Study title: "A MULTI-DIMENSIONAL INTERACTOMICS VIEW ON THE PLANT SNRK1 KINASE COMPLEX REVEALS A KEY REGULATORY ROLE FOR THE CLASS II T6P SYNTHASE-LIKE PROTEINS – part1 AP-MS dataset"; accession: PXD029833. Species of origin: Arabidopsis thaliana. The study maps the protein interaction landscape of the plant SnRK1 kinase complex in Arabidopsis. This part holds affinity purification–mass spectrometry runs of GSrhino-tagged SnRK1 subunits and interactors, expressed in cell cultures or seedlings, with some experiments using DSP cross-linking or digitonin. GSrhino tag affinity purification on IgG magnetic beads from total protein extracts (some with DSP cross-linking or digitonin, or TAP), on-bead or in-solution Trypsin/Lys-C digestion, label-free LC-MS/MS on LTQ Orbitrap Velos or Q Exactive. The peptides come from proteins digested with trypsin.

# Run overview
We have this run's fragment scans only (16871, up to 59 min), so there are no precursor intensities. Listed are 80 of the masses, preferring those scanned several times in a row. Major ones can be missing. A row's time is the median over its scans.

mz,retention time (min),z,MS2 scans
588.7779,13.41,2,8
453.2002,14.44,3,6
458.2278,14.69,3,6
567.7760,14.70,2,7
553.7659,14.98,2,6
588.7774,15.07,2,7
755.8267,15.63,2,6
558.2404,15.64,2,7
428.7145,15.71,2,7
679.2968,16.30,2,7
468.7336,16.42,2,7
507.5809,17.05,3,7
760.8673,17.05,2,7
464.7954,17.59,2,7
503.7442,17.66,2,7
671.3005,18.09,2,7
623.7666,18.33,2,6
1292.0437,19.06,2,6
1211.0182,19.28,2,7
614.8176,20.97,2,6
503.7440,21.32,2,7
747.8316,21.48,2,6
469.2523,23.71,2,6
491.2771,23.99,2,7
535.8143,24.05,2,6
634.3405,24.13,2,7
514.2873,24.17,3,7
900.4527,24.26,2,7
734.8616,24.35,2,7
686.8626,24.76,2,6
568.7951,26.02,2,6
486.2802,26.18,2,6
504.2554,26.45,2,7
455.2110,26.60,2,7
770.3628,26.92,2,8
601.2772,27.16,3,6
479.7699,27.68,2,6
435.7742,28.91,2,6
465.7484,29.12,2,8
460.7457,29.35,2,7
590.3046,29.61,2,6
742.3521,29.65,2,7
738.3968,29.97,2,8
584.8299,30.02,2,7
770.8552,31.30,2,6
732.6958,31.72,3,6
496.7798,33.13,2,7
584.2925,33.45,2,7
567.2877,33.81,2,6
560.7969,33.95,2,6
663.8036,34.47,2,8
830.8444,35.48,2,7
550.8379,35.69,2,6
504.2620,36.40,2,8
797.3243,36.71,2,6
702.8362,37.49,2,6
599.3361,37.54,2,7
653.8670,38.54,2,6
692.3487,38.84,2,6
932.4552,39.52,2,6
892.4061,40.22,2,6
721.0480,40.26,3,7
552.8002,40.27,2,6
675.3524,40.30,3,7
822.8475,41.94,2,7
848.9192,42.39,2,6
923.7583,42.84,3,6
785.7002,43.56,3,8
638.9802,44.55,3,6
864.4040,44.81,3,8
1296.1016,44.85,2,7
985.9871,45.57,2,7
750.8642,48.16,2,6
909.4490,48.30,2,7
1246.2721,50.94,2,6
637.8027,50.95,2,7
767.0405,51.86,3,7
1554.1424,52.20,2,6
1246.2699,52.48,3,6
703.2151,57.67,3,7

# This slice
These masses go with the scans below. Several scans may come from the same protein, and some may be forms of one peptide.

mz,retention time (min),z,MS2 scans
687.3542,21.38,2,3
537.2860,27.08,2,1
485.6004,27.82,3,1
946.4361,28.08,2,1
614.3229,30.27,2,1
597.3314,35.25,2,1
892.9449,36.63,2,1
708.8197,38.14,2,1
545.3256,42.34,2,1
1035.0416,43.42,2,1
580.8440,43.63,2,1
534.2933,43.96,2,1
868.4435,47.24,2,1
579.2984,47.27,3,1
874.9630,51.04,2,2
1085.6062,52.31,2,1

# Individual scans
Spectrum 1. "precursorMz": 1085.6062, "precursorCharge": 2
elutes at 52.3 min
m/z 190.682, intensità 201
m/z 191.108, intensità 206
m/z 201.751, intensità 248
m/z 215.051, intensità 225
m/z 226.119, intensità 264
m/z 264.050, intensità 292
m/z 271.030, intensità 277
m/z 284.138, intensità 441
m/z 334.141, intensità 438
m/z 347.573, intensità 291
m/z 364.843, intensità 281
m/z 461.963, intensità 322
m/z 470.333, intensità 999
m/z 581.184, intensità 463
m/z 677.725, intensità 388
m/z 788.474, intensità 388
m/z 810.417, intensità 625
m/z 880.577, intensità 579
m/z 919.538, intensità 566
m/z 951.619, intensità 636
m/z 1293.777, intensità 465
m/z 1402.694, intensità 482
Candidate peptides:
- EGFFPWIDQVAPTLVPLLK (very likely)
Source protein: Emb2734 (AXX17_At5g19740, A0A178UQ41)
Matched peaks: y4 = 470.33, y9 = 951.62, y8 = 880.58, y12 = 1293.78, b3 = 334.14, y14-17^2 = 788.47

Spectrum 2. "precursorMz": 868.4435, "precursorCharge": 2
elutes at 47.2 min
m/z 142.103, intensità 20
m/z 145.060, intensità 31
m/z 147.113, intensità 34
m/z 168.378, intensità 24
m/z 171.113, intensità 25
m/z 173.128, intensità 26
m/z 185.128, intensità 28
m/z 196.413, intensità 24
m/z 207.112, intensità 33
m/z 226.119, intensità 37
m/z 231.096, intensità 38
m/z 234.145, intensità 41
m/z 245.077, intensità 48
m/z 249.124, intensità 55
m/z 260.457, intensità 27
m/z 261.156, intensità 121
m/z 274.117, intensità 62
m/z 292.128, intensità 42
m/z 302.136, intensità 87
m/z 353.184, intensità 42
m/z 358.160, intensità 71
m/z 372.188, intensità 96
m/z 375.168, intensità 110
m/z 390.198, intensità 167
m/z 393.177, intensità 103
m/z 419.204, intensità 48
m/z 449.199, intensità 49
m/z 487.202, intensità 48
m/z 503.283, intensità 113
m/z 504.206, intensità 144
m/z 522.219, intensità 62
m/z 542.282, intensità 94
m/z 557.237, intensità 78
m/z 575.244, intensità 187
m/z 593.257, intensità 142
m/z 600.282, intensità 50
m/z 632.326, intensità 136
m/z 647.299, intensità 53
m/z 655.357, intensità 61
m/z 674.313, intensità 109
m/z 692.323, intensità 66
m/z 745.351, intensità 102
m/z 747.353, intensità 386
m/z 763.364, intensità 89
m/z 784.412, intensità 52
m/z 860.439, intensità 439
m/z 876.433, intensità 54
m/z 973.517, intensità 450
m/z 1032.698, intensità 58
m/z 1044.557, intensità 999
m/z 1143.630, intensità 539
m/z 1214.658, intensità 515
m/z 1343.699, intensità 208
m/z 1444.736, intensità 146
Candidate peptides:
- GSFTEAVALIDEIENK (near certain)
Source protein: Small ribosomal subunit protein mS79 (rPPR3b) (At3g13160, Q9LK57)
Matched peaks: y9 = 1044.56, y10 = 1143.63, y11 = 1214.66, y8 = 973.52, y7 = 860.44, y6 = 747.35, y12 = 1343.70, b6-18 = 575.24, y3 = 390.20, y13 = 1444.74, b5-18 = 504.21, b6 = 593.26, y5 = 632.33, y2 = 261.16, y4 = 503.28, b4-18 = 375.17, b7-18 = 674.31, b4 = 393.18, b8-18 = 745.35, y3-18 = 372.19, b8 = 763.36, int(TEA) = 302.14, int(IDE) = 358.16, b7 = 692.32, b5 = 522.22, b3-18 = 274.12, int(FT) = 249.12, b9 = 876.43, int(DE) = 245.08, int(DEIE) = 487.20, b3 = 292.13, int(TE) = 231.10, y1 = 147.11, b2 = 145.06, int(AL) = 185.13, int(AV) = 171.11

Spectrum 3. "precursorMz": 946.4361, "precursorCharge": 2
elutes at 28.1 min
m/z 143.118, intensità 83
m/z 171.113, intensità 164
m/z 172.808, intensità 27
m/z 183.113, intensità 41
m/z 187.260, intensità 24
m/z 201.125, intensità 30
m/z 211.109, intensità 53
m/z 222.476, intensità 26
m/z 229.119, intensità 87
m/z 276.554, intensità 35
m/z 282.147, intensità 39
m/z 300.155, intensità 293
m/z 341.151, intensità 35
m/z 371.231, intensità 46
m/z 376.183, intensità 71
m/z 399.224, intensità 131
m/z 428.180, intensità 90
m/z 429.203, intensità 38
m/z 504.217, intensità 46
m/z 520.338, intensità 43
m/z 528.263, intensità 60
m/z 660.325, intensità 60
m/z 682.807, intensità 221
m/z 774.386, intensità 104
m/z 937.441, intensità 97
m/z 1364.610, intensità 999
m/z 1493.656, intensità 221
Candidate peptides:
- AVEVEPTNDYGGGGGIGGDK (very likely)
Source protein: hypothetical protein (AT9943_LOCUS12645, A0A7G2EQ07)
Matched peaks: y15 = 1364.61, b3 = 300.16, y15^2 = 682.81, y16 = 1493.66, b2 = 171.11, b4 = 399.22, y10 = 774.39, y11 = 937.44, int(PTND) = 428.18, int(VE) = 229.12, a2 = 143.12, y4 = 376.18, y8 = 660.33, b5 = 528.26, int(VE-18) = 211.11, a4 = 371.23, b3-18 = 282.15, int(VE-28) = 201.13

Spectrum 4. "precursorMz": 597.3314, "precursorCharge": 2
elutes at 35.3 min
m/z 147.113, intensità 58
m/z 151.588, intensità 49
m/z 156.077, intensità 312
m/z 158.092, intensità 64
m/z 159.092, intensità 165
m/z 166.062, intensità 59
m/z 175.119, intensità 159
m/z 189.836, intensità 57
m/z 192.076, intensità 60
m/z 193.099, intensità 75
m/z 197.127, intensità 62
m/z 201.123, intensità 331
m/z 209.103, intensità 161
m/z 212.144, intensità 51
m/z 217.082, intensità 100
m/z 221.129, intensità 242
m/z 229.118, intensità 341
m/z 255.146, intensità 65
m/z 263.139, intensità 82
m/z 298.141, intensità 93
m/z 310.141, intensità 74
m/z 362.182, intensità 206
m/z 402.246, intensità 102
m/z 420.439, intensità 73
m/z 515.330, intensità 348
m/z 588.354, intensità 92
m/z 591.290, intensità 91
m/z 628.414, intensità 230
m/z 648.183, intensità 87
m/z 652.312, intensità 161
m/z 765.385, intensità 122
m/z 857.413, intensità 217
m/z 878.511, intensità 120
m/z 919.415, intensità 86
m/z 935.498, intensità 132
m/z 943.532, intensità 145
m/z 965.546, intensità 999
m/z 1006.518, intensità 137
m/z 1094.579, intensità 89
Candidate peptides:
- VESSYIINLR (near certain)
Source protein: Cleavage and polyadenylation specificity factor subunit 1 (CPSF160, Q9FGR0)
Matched peaks: y8 = 965.55, y4 = 515.33, b2 = 229.12, a2 = 201.12, y5 = 628.41, y1 = 175.12, y7 = 878.51, y3 = 402.25, int(ES) = 217.08, b3-18 = 298.14, y9 = 1094.58, y1-17 = 158.09

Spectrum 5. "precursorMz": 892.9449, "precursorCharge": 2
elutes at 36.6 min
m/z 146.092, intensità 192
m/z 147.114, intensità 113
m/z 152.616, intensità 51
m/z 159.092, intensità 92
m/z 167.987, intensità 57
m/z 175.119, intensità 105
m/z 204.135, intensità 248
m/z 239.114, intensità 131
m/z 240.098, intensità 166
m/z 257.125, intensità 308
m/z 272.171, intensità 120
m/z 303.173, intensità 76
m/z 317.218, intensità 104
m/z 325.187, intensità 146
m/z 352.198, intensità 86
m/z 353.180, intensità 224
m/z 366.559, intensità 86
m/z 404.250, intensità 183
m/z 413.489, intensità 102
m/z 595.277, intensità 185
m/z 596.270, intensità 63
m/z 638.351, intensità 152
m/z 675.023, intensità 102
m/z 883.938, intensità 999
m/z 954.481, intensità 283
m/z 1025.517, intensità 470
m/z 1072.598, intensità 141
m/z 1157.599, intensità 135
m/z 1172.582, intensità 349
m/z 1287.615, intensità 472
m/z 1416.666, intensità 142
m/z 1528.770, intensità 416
Candidate peptides:
- QQIQDFASTQSFSLGK (near certain)
Source protein: Replication factor C subunit 5 (RFC5, Q9CAQ8)
Matched peaks: prec-18^2 = 883.94, y12 = 1287.62, y10 = 1025.52, y14 = 1528.77, y11 = 1172.58, b2 = 257.13, y9 = 954.48, y2 = 204.14, b3-17 = 353.18, b5-18 = 595.28, y4 = 404.25, b2-17 = 240.10, y6 = 638.35, b2-18 = 239.11, y1 = 147.11, y3 = 317.22, b3-18 = 352.20, b5-17 = 596.27

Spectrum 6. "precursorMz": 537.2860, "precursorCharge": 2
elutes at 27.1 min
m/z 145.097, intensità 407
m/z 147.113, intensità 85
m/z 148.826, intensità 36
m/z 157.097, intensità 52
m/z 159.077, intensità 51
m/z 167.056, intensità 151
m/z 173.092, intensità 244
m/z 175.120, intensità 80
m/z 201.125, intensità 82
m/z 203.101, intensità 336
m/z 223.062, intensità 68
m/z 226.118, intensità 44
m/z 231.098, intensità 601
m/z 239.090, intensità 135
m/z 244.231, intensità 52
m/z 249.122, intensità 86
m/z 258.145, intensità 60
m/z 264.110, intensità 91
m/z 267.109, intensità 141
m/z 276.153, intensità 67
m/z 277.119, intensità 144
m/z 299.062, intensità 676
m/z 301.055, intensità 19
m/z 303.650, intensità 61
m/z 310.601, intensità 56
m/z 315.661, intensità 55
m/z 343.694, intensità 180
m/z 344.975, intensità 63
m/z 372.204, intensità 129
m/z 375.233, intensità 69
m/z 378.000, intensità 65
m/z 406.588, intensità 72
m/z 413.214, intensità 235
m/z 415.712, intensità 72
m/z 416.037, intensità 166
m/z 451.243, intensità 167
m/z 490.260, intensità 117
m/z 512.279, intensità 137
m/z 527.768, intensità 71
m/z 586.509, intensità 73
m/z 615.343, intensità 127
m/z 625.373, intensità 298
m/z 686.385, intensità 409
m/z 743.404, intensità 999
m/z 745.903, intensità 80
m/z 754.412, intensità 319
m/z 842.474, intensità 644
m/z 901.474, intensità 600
Candidate peptides:
- TAFELVHEK (near certain)
Source protein: Methylthioribose-1-phosphate isomerase (At2g05830, Q9ZUG4)
Matched peaks: y7 = 901.47, a2 = 145.10, y6 = 754.41, y5 = 625.37, b2 = 173.09, y3 = 413.21, y7^2 = 451.24, y4 = 512.28, y1 = 147.11, y2 = 276.15, y2-18 = 258.15

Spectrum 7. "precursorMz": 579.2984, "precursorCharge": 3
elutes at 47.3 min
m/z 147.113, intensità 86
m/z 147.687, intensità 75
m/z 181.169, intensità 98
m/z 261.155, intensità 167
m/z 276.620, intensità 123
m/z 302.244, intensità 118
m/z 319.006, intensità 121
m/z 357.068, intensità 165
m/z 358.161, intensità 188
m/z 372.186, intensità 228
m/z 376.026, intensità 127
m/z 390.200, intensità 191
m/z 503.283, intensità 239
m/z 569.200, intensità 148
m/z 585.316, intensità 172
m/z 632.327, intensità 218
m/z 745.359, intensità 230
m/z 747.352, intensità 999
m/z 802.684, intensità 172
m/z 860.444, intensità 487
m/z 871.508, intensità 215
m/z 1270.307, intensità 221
The same neutral mass as scan 2, in a different charge state and at about the same time. Shared peaks include scan 2's y1, y2, y3, y4, y5, y6 and y7.
Candidate peptides:
- GSFTEAVALIDEIENK (very likely)
Source protein: Small ribosomal subunit protein mS79 (rPPR3b) (At3g13160, Q9LK57)
Matched peaks: y6 = 747.35, y7 = 860.44, y4 = 503.28, b8-18 = 745.36, y3-18 = 372.19, y5 = 632.33, y3 = 390.20, int(IDE) = 358.16, y2 = 261.16, y1 = 147.11

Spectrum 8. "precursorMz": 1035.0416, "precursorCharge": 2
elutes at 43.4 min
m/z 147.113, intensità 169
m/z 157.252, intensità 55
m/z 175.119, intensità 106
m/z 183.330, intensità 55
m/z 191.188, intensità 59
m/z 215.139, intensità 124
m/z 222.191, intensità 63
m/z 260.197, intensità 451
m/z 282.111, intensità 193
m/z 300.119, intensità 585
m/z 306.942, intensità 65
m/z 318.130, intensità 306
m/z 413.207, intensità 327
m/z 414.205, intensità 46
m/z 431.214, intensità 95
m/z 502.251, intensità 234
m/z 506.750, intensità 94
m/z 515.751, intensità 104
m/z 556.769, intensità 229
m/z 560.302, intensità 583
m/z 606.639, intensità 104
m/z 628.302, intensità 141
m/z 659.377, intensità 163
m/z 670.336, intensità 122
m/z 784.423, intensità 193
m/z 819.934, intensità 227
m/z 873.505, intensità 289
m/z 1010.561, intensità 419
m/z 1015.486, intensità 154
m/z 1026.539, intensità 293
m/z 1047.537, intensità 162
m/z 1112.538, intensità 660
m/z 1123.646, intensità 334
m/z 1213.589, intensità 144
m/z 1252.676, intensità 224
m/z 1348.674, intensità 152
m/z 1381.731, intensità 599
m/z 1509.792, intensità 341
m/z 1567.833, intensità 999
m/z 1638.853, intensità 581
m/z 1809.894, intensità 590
Candidate peptides:
- DTTLASVEELHTLVGGADIK (near certain)
Source protein: Brefeldin A-inhibited guanine nucleotide-exchange protein 5 (BIG5, F4IXW2)
Matched peaks: y15 = 1567.83, y13 = 1381.73, b18 = 1809.89, b3-18 = 300.12, y6 = 560.30, y16 = 1638.85, y2 = 260.20, y10 = 1010.56, b14 = 1509.79, y11 = 1123.65, b4-18 = 413.21, b3 = 318.13, prec-17^2 = 1026.54, y9 = 873.51, b5 = 502.25, y16^2 = 819.93, y12 = 1252.68, y15^2 = 784.42, y1 = 147.11, y7 = 659.38, int(TL) = 215.14, b7-18 = 670.34, b4 = 431.21

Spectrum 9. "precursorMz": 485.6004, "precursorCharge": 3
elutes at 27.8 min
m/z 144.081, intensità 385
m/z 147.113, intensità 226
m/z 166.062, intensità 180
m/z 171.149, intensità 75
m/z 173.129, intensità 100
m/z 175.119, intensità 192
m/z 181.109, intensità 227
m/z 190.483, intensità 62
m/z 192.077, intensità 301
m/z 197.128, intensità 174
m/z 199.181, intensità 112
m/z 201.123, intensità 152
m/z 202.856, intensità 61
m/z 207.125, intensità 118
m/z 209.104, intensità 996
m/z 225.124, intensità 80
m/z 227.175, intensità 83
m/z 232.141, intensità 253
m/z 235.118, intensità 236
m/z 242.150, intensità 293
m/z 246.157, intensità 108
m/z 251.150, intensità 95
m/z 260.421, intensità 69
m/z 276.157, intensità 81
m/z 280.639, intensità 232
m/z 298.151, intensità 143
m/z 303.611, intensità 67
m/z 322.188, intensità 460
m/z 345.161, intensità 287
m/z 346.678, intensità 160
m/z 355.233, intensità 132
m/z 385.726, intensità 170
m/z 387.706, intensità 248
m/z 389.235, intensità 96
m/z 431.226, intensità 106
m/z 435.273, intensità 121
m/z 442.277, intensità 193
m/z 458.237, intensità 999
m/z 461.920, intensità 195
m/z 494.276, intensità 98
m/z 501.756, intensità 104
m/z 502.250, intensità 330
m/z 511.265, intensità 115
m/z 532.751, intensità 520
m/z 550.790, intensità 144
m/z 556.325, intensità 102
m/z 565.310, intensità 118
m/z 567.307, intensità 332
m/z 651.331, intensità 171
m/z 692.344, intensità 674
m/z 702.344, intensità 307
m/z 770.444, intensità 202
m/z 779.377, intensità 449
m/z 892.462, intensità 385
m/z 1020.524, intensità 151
Candidate peptides:
- AHLLQLSPHPEGR (near certain)
Source protein: Emb2734 (AXX17_At5g19740, A0A178UQ41)
Matched peaks: y4 = 458.24, b2 = 209.10, y6 = 692.34, b3 = 322.19, y7 = 779.38, y8 = 892.46, y10^2 = 567.31, y9-17^2 = 502.25, int(LQ) = 242.15, y2 = 232.14, int(PH) = 235.12, a2 = 181.11, y12^3 = 461.92, y1 = 175.12, y6^2 = 346.68, int(LS) = 201.12, y9 = 1020.52, y5^2 = 298.15, int(LLQ) = 355.23, b4 = 435.27, int(PH-28) = 207.13, int(LL-28) = 199.18, y9-18^2 = 501.76, int(LS-28) = 173.13, int(HL) = 251.15, int(LL) = 227.18

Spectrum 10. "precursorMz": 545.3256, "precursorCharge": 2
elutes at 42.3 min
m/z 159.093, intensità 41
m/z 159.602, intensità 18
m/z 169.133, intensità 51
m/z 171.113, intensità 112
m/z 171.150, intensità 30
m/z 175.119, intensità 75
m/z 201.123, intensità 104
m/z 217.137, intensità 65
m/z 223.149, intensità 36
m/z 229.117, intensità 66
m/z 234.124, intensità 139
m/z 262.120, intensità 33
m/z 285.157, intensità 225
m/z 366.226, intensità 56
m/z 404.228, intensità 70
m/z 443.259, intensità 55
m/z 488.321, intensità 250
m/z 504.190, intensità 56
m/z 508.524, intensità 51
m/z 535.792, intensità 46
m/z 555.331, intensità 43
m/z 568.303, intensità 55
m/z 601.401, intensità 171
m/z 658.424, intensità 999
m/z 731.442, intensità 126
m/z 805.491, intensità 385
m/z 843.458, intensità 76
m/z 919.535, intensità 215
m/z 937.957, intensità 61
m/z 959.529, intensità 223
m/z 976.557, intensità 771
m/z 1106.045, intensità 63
Candidate peptides:
- IGNFGLSLLR (near certain)
Source protein: Methylthioribose-1-phosphate isomerase (At2g05830, Q9ZUG4)
Matched peaks: y6 = 658.42, y9 = 976.56, y7 = 805.49, y4 = 488.32, b3 = 285.16, y9-17 = 959.53, y8 = 919.54, y5 = 601.40, int(NF-28) = 234.12, b2 = 171.11, int(LS) = 201.12, y1 = 175.12, int(NF) = 262.12

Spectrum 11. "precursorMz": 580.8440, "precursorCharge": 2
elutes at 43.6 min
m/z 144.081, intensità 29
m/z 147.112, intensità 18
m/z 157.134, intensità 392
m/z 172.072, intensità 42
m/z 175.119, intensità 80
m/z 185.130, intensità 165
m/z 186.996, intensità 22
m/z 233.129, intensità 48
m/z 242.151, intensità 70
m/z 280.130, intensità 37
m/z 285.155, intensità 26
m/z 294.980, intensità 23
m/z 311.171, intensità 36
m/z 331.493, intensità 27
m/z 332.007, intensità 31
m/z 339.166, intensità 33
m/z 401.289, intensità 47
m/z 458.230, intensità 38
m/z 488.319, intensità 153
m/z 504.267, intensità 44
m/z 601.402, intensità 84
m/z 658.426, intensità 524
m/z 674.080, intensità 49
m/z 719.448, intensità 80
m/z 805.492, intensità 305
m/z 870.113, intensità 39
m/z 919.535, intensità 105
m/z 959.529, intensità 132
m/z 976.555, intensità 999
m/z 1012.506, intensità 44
Relative to scan 10, the neutral mass is about 71.04 Da heavier. Shared peaks include that scan's y1, y4, y5, y6, y7, y8 and y9. Shifted by that mass: scan 10's b2 to 242.15 (b3 here).
Candidate peptides:
- AIGNFGLSLLR (near certain)
Source protein: Methylthioribose-1-phosphate isomerase (At2g05830, Q9ZUG4)
Matched peaks: y9 = 976.56, y6 = 658.43, a2 = 157.13, y7 = 805.49, b2 = 185.13, y4 = 488.32, y9-17 = 959.53, y8 = 919.54, y5 = 601.40, y1 = 175.12, b3 = 242.15, y3 = 401.29, int(GN) = 172.07, b4-17 = 339.17, int(IGN) = 285.16

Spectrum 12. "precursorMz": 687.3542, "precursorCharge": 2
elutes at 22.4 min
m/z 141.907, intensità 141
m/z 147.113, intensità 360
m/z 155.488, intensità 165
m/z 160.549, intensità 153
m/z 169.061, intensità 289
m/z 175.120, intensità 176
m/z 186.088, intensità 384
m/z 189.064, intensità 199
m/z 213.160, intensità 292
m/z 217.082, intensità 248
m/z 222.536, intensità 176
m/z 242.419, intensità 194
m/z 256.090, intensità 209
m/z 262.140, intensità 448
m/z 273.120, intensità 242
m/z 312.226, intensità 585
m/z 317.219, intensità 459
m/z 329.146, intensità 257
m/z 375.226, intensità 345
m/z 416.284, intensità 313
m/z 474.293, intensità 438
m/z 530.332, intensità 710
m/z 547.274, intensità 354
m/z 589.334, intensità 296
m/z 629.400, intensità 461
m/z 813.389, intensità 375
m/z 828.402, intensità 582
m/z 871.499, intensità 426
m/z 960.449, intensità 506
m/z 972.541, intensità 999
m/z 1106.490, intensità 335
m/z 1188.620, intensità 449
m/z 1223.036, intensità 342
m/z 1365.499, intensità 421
Candidate peptides:
- ANSETNQVNVGIK (near certain)
Source protein: K Homology domain-containing protein (At3g16230, A0A384KSP6)
Matched peaks: y9 = 972.54, y5 = 530.33, y6 = 629.40, y3 = 317.22, y11 = 1188.62, y8 = 871.50, b2 = 186.09, y1 = 147.11, y4 = 416.28, b2-17 = 169.06, int(SE) = 217.08, b3 = 273.12, b3-17 = 256.09

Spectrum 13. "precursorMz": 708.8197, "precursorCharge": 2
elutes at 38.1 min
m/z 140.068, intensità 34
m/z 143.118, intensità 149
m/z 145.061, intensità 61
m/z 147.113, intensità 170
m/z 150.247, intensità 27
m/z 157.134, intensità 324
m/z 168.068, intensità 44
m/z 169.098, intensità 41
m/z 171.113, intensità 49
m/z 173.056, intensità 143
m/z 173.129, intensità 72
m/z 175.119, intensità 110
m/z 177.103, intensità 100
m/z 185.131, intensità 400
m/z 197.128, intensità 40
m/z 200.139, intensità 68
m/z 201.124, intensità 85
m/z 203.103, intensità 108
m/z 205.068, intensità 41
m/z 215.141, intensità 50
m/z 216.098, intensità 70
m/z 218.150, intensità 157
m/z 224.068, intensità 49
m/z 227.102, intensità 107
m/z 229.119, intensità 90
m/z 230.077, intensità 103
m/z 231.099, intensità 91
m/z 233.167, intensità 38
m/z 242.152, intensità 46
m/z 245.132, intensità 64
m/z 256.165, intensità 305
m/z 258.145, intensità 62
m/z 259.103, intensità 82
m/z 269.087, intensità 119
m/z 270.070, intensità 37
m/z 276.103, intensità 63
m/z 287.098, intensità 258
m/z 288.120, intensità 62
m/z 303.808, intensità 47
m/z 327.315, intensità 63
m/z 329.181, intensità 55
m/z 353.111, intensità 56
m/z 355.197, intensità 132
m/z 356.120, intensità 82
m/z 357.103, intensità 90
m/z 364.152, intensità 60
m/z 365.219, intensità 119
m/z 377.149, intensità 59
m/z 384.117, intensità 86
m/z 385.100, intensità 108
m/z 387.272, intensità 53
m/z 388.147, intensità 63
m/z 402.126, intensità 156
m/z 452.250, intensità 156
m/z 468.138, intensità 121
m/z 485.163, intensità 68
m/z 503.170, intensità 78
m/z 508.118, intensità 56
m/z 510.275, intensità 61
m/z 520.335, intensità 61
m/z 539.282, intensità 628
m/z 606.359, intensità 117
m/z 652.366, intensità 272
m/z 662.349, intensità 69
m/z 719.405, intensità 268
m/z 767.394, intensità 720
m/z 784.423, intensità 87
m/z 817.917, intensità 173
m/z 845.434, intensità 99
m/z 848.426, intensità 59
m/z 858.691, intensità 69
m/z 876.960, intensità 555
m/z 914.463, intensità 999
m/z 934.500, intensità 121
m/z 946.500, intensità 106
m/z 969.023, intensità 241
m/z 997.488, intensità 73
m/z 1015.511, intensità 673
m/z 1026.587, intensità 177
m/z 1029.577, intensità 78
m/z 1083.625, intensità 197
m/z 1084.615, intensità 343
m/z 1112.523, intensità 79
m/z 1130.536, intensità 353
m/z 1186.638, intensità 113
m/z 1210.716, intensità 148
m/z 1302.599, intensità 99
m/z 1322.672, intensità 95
Candidate peptides:
- N(deam)GNDTFDISSFAK (near certain)
Source protein: Methylthioribose-1-phosphate isomerase (At2g05830, Q9ZUG4)
Matched peaks: y8 = 914.46, y7 = 767.39, y9 = 1015.51, y5 = 539.28, y10 = 1130.54, y6 = 652.37, b3 = 287.10, y1 = 147.11, y2 = 218.15, y4 = 452.25, b4 = 402.13, b2 = 173.06, y3 = 365.22, b3-18 = 269.09, b4-17 = 385.10, int(ND) = 230.08, int(DI) = 229.12, b4-18 = 384.12, y2-17 = 201.12, a3 = 259.10, y10-18 = 1112.52, b5 = 503.17, y2-18 = 200.14, b5-18 = 485.16, int(GNDT) = 388.15, a2 = 145.06, int(DTF) = 364.15, b3-17 = 270.07

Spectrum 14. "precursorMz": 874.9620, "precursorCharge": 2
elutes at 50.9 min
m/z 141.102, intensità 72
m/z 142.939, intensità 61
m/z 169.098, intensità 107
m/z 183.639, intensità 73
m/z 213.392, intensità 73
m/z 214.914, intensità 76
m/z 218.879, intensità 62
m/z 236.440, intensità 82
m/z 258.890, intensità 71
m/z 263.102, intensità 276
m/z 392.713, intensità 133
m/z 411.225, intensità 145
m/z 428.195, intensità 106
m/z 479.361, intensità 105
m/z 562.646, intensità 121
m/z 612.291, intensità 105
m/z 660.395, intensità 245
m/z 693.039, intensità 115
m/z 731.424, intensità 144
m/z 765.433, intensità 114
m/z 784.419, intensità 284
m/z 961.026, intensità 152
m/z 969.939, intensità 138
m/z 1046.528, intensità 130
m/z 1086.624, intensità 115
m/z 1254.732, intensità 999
Candidate peptides:
- FDMTPAELIAGIITEK (very likely)
Source protein: Methylthioribose-1-phosphate isomerase (At2g05830, Q9ZUG4)
Matched peaks: y12 = 1254.73, b2 = 263.10, y6 = 660.40, int(PAEL) = 411.23, y7 = 731.42, y10 = 1086.62, int(PA) = 169.10, int(PA-28) = 141.10

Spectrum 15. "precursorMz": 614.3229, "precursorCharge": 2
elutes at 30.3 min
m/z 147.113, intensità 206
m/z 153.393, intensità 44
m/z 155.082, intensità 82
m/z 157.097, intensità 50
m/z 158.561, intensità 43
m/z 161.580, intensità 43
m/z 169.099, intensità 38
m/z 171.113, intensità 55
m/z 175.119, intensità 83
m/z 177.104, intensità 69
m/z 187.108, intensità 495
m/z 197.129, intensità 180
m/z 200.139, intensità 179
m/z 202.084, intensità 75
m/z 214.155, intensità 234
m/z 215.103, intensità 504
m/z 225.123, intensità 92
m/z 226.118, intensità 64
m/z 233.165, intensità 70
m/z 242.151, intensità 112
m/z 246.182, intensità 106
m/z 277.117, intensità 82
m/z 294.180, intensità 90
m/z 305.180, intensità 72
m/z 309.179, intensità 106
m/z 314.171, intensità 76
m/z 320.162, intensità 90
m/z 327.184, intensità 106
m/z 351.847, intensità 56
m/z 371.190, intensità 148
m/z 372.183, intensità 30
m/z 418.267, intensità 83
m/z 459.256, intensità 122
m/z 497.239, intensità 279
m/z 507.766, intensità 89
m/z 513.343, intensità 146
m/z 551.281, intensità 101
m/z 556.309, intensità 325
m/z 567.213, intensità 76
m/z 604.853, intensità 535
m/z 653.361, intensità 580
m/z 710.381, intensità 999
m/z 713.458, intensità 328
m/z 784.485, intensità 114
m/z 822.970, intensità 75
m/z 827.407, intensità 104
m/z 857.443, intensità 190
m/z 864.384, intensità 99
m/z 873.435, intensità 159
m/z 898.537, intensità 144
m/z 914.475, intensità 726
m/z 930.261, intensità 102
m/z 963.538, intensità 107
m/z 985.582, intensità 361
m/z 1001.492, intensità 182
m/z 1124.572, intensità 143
Candidate peptides:
- DVVGFGPPPQSK (near certain)
Source protein: Replication factor C subunit 5 (RFC5, Q9CAQ8)
Matched peaks: y7 = 710.38, y9 = 914.48, y6 = 653.36, b2 = 215.10, a2 = 187.11, y5 = 556.31, y1 = 147.11, y8 = 857.44, b4 = 371.19, y4 = 459.26, y6^2 = 327.18, int(GP) = 155.08, b3 = 314.17, int(PQ) = 226.12, int(VG) = 157.10
Probably co-isolated: NLQYYEISAK [z=2] - y3 = 305.18, y4 = 418.27, y7 = 873.44, y8 = 1001.49

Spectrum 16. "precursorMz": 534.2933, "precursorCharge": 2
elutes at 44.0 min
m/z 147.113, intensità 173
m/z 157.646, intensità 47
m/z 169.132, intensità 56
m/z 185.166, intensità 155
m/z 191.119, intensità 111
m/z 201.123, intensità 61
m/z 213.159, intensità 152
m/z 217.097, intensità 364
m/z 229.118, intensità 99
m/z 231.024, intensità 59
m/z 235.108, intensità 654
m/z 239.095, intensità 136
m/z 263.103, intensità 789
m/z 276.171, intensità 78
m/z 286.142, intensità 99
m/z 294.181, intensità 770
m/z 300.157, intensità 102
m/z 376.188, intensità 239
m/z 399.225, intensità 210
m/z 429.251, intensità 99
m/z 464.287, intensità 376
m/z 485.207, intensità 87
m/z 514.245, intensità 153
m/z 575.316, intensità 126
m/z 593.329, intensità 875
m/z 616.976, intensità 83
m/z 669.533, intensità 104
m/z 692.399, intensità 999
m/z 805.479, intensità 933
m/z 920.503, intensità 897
Candidate peptides:
- FDLVEGIFK (near certain)
Source protein: Small ribosomal subunit protein mS79 (rPPR3b) (At3g13160, Q9LK57)
Matched peaks: y6 = 692.40, y7 = 805.48, y8 = 920.50, y5 = 593.33, b2 = 263.10, y2 = 294.18, a2 = 235.11, y4 = 464.29, b3 = 376.19, int(LVEG) = 399.23, y1 = 147.11, int(LV-28) = 185.17, int(LV) = 213.16, y5-18 = 575.32, int(EGI) = 300.16, int(DL) = 229.12, int(VEG) = 286.14, y2-18 = 276.17, int(DL-28) = 201.12

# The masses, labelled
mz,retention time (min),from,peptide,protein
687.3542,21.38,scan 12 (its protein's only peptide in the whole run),ANSETNQVNVGIK,K Homology domain-containing protein (A0A384KSP6) (rests on one peptide)
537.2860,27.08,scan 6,TAFELVHEK,At2g05830
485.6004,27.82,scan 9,AHLLQLSPHPEGR,Emb2734 (A0A178UQ41)
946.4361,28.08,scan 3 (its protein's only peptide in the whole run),AVEVEPTNDYGGGGGIGGDK,hypothetical protein (A0A7G2EQ07) (rests on one peptide)
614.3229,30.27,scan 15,DVVGFGPPPQSK,RFC5
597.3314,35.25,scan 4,VESSYIINLR,CPSF160
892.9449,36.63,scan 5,QQIQDFASTQSFSLGK,RFC5
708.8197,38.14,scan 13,N(deam)GNDTFDISSFAK,At2g05830
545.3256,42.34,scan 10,IGNFGLSLLR,At2g05830
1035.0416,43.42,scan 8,DTTLASVEELHTLVGGADIK,BIG5
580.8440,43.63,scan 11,AIGNFGLSLLR,At2g05830
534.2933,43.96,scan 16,FDLVEGIFK,At3g13160
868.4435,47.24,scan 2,GSFTEAVALIDEIENK,At3g13160
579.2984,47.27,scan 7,GSFTEAVALIDEIENK,At3g13160
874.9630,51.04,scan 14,FDMTPAELIAGIITEK,At2g05830
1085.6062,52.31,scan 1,EGFFPWIDQVAPTLVPLLK,Emb2734 (A0A178UQ41)

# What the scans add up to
- Scans 1 and 9: 2 peptides of Emb2734 (AXX17_At5g19740, A0A178UQ41). These scans cover residues 62-74 and 705-723 of its 1116 residues.
- Scans 2, 7 and 16: 2 peptides of Small ribosomal subunit protein mS79 (rPPR3b) (At3g13160, Q9LK57). These scans cover residues 157-165 and 191-206 of its 394 residues.
- Scans 5 and 15: 2 peptides of Replication factor C subunit 5 (RFC5, Q9CAQ8). These scans cover residues 26-37 and 121-136 of its 369 residues.
- Scans 6, 10, 11, 13 and 14: 5 peptides of Methylthioribose-1-phosphate isomerase (At2g05830, Q9ZUG4). These scans cover residues 148-158, 217-225, 333-348 and 354-366 of its 374 residues.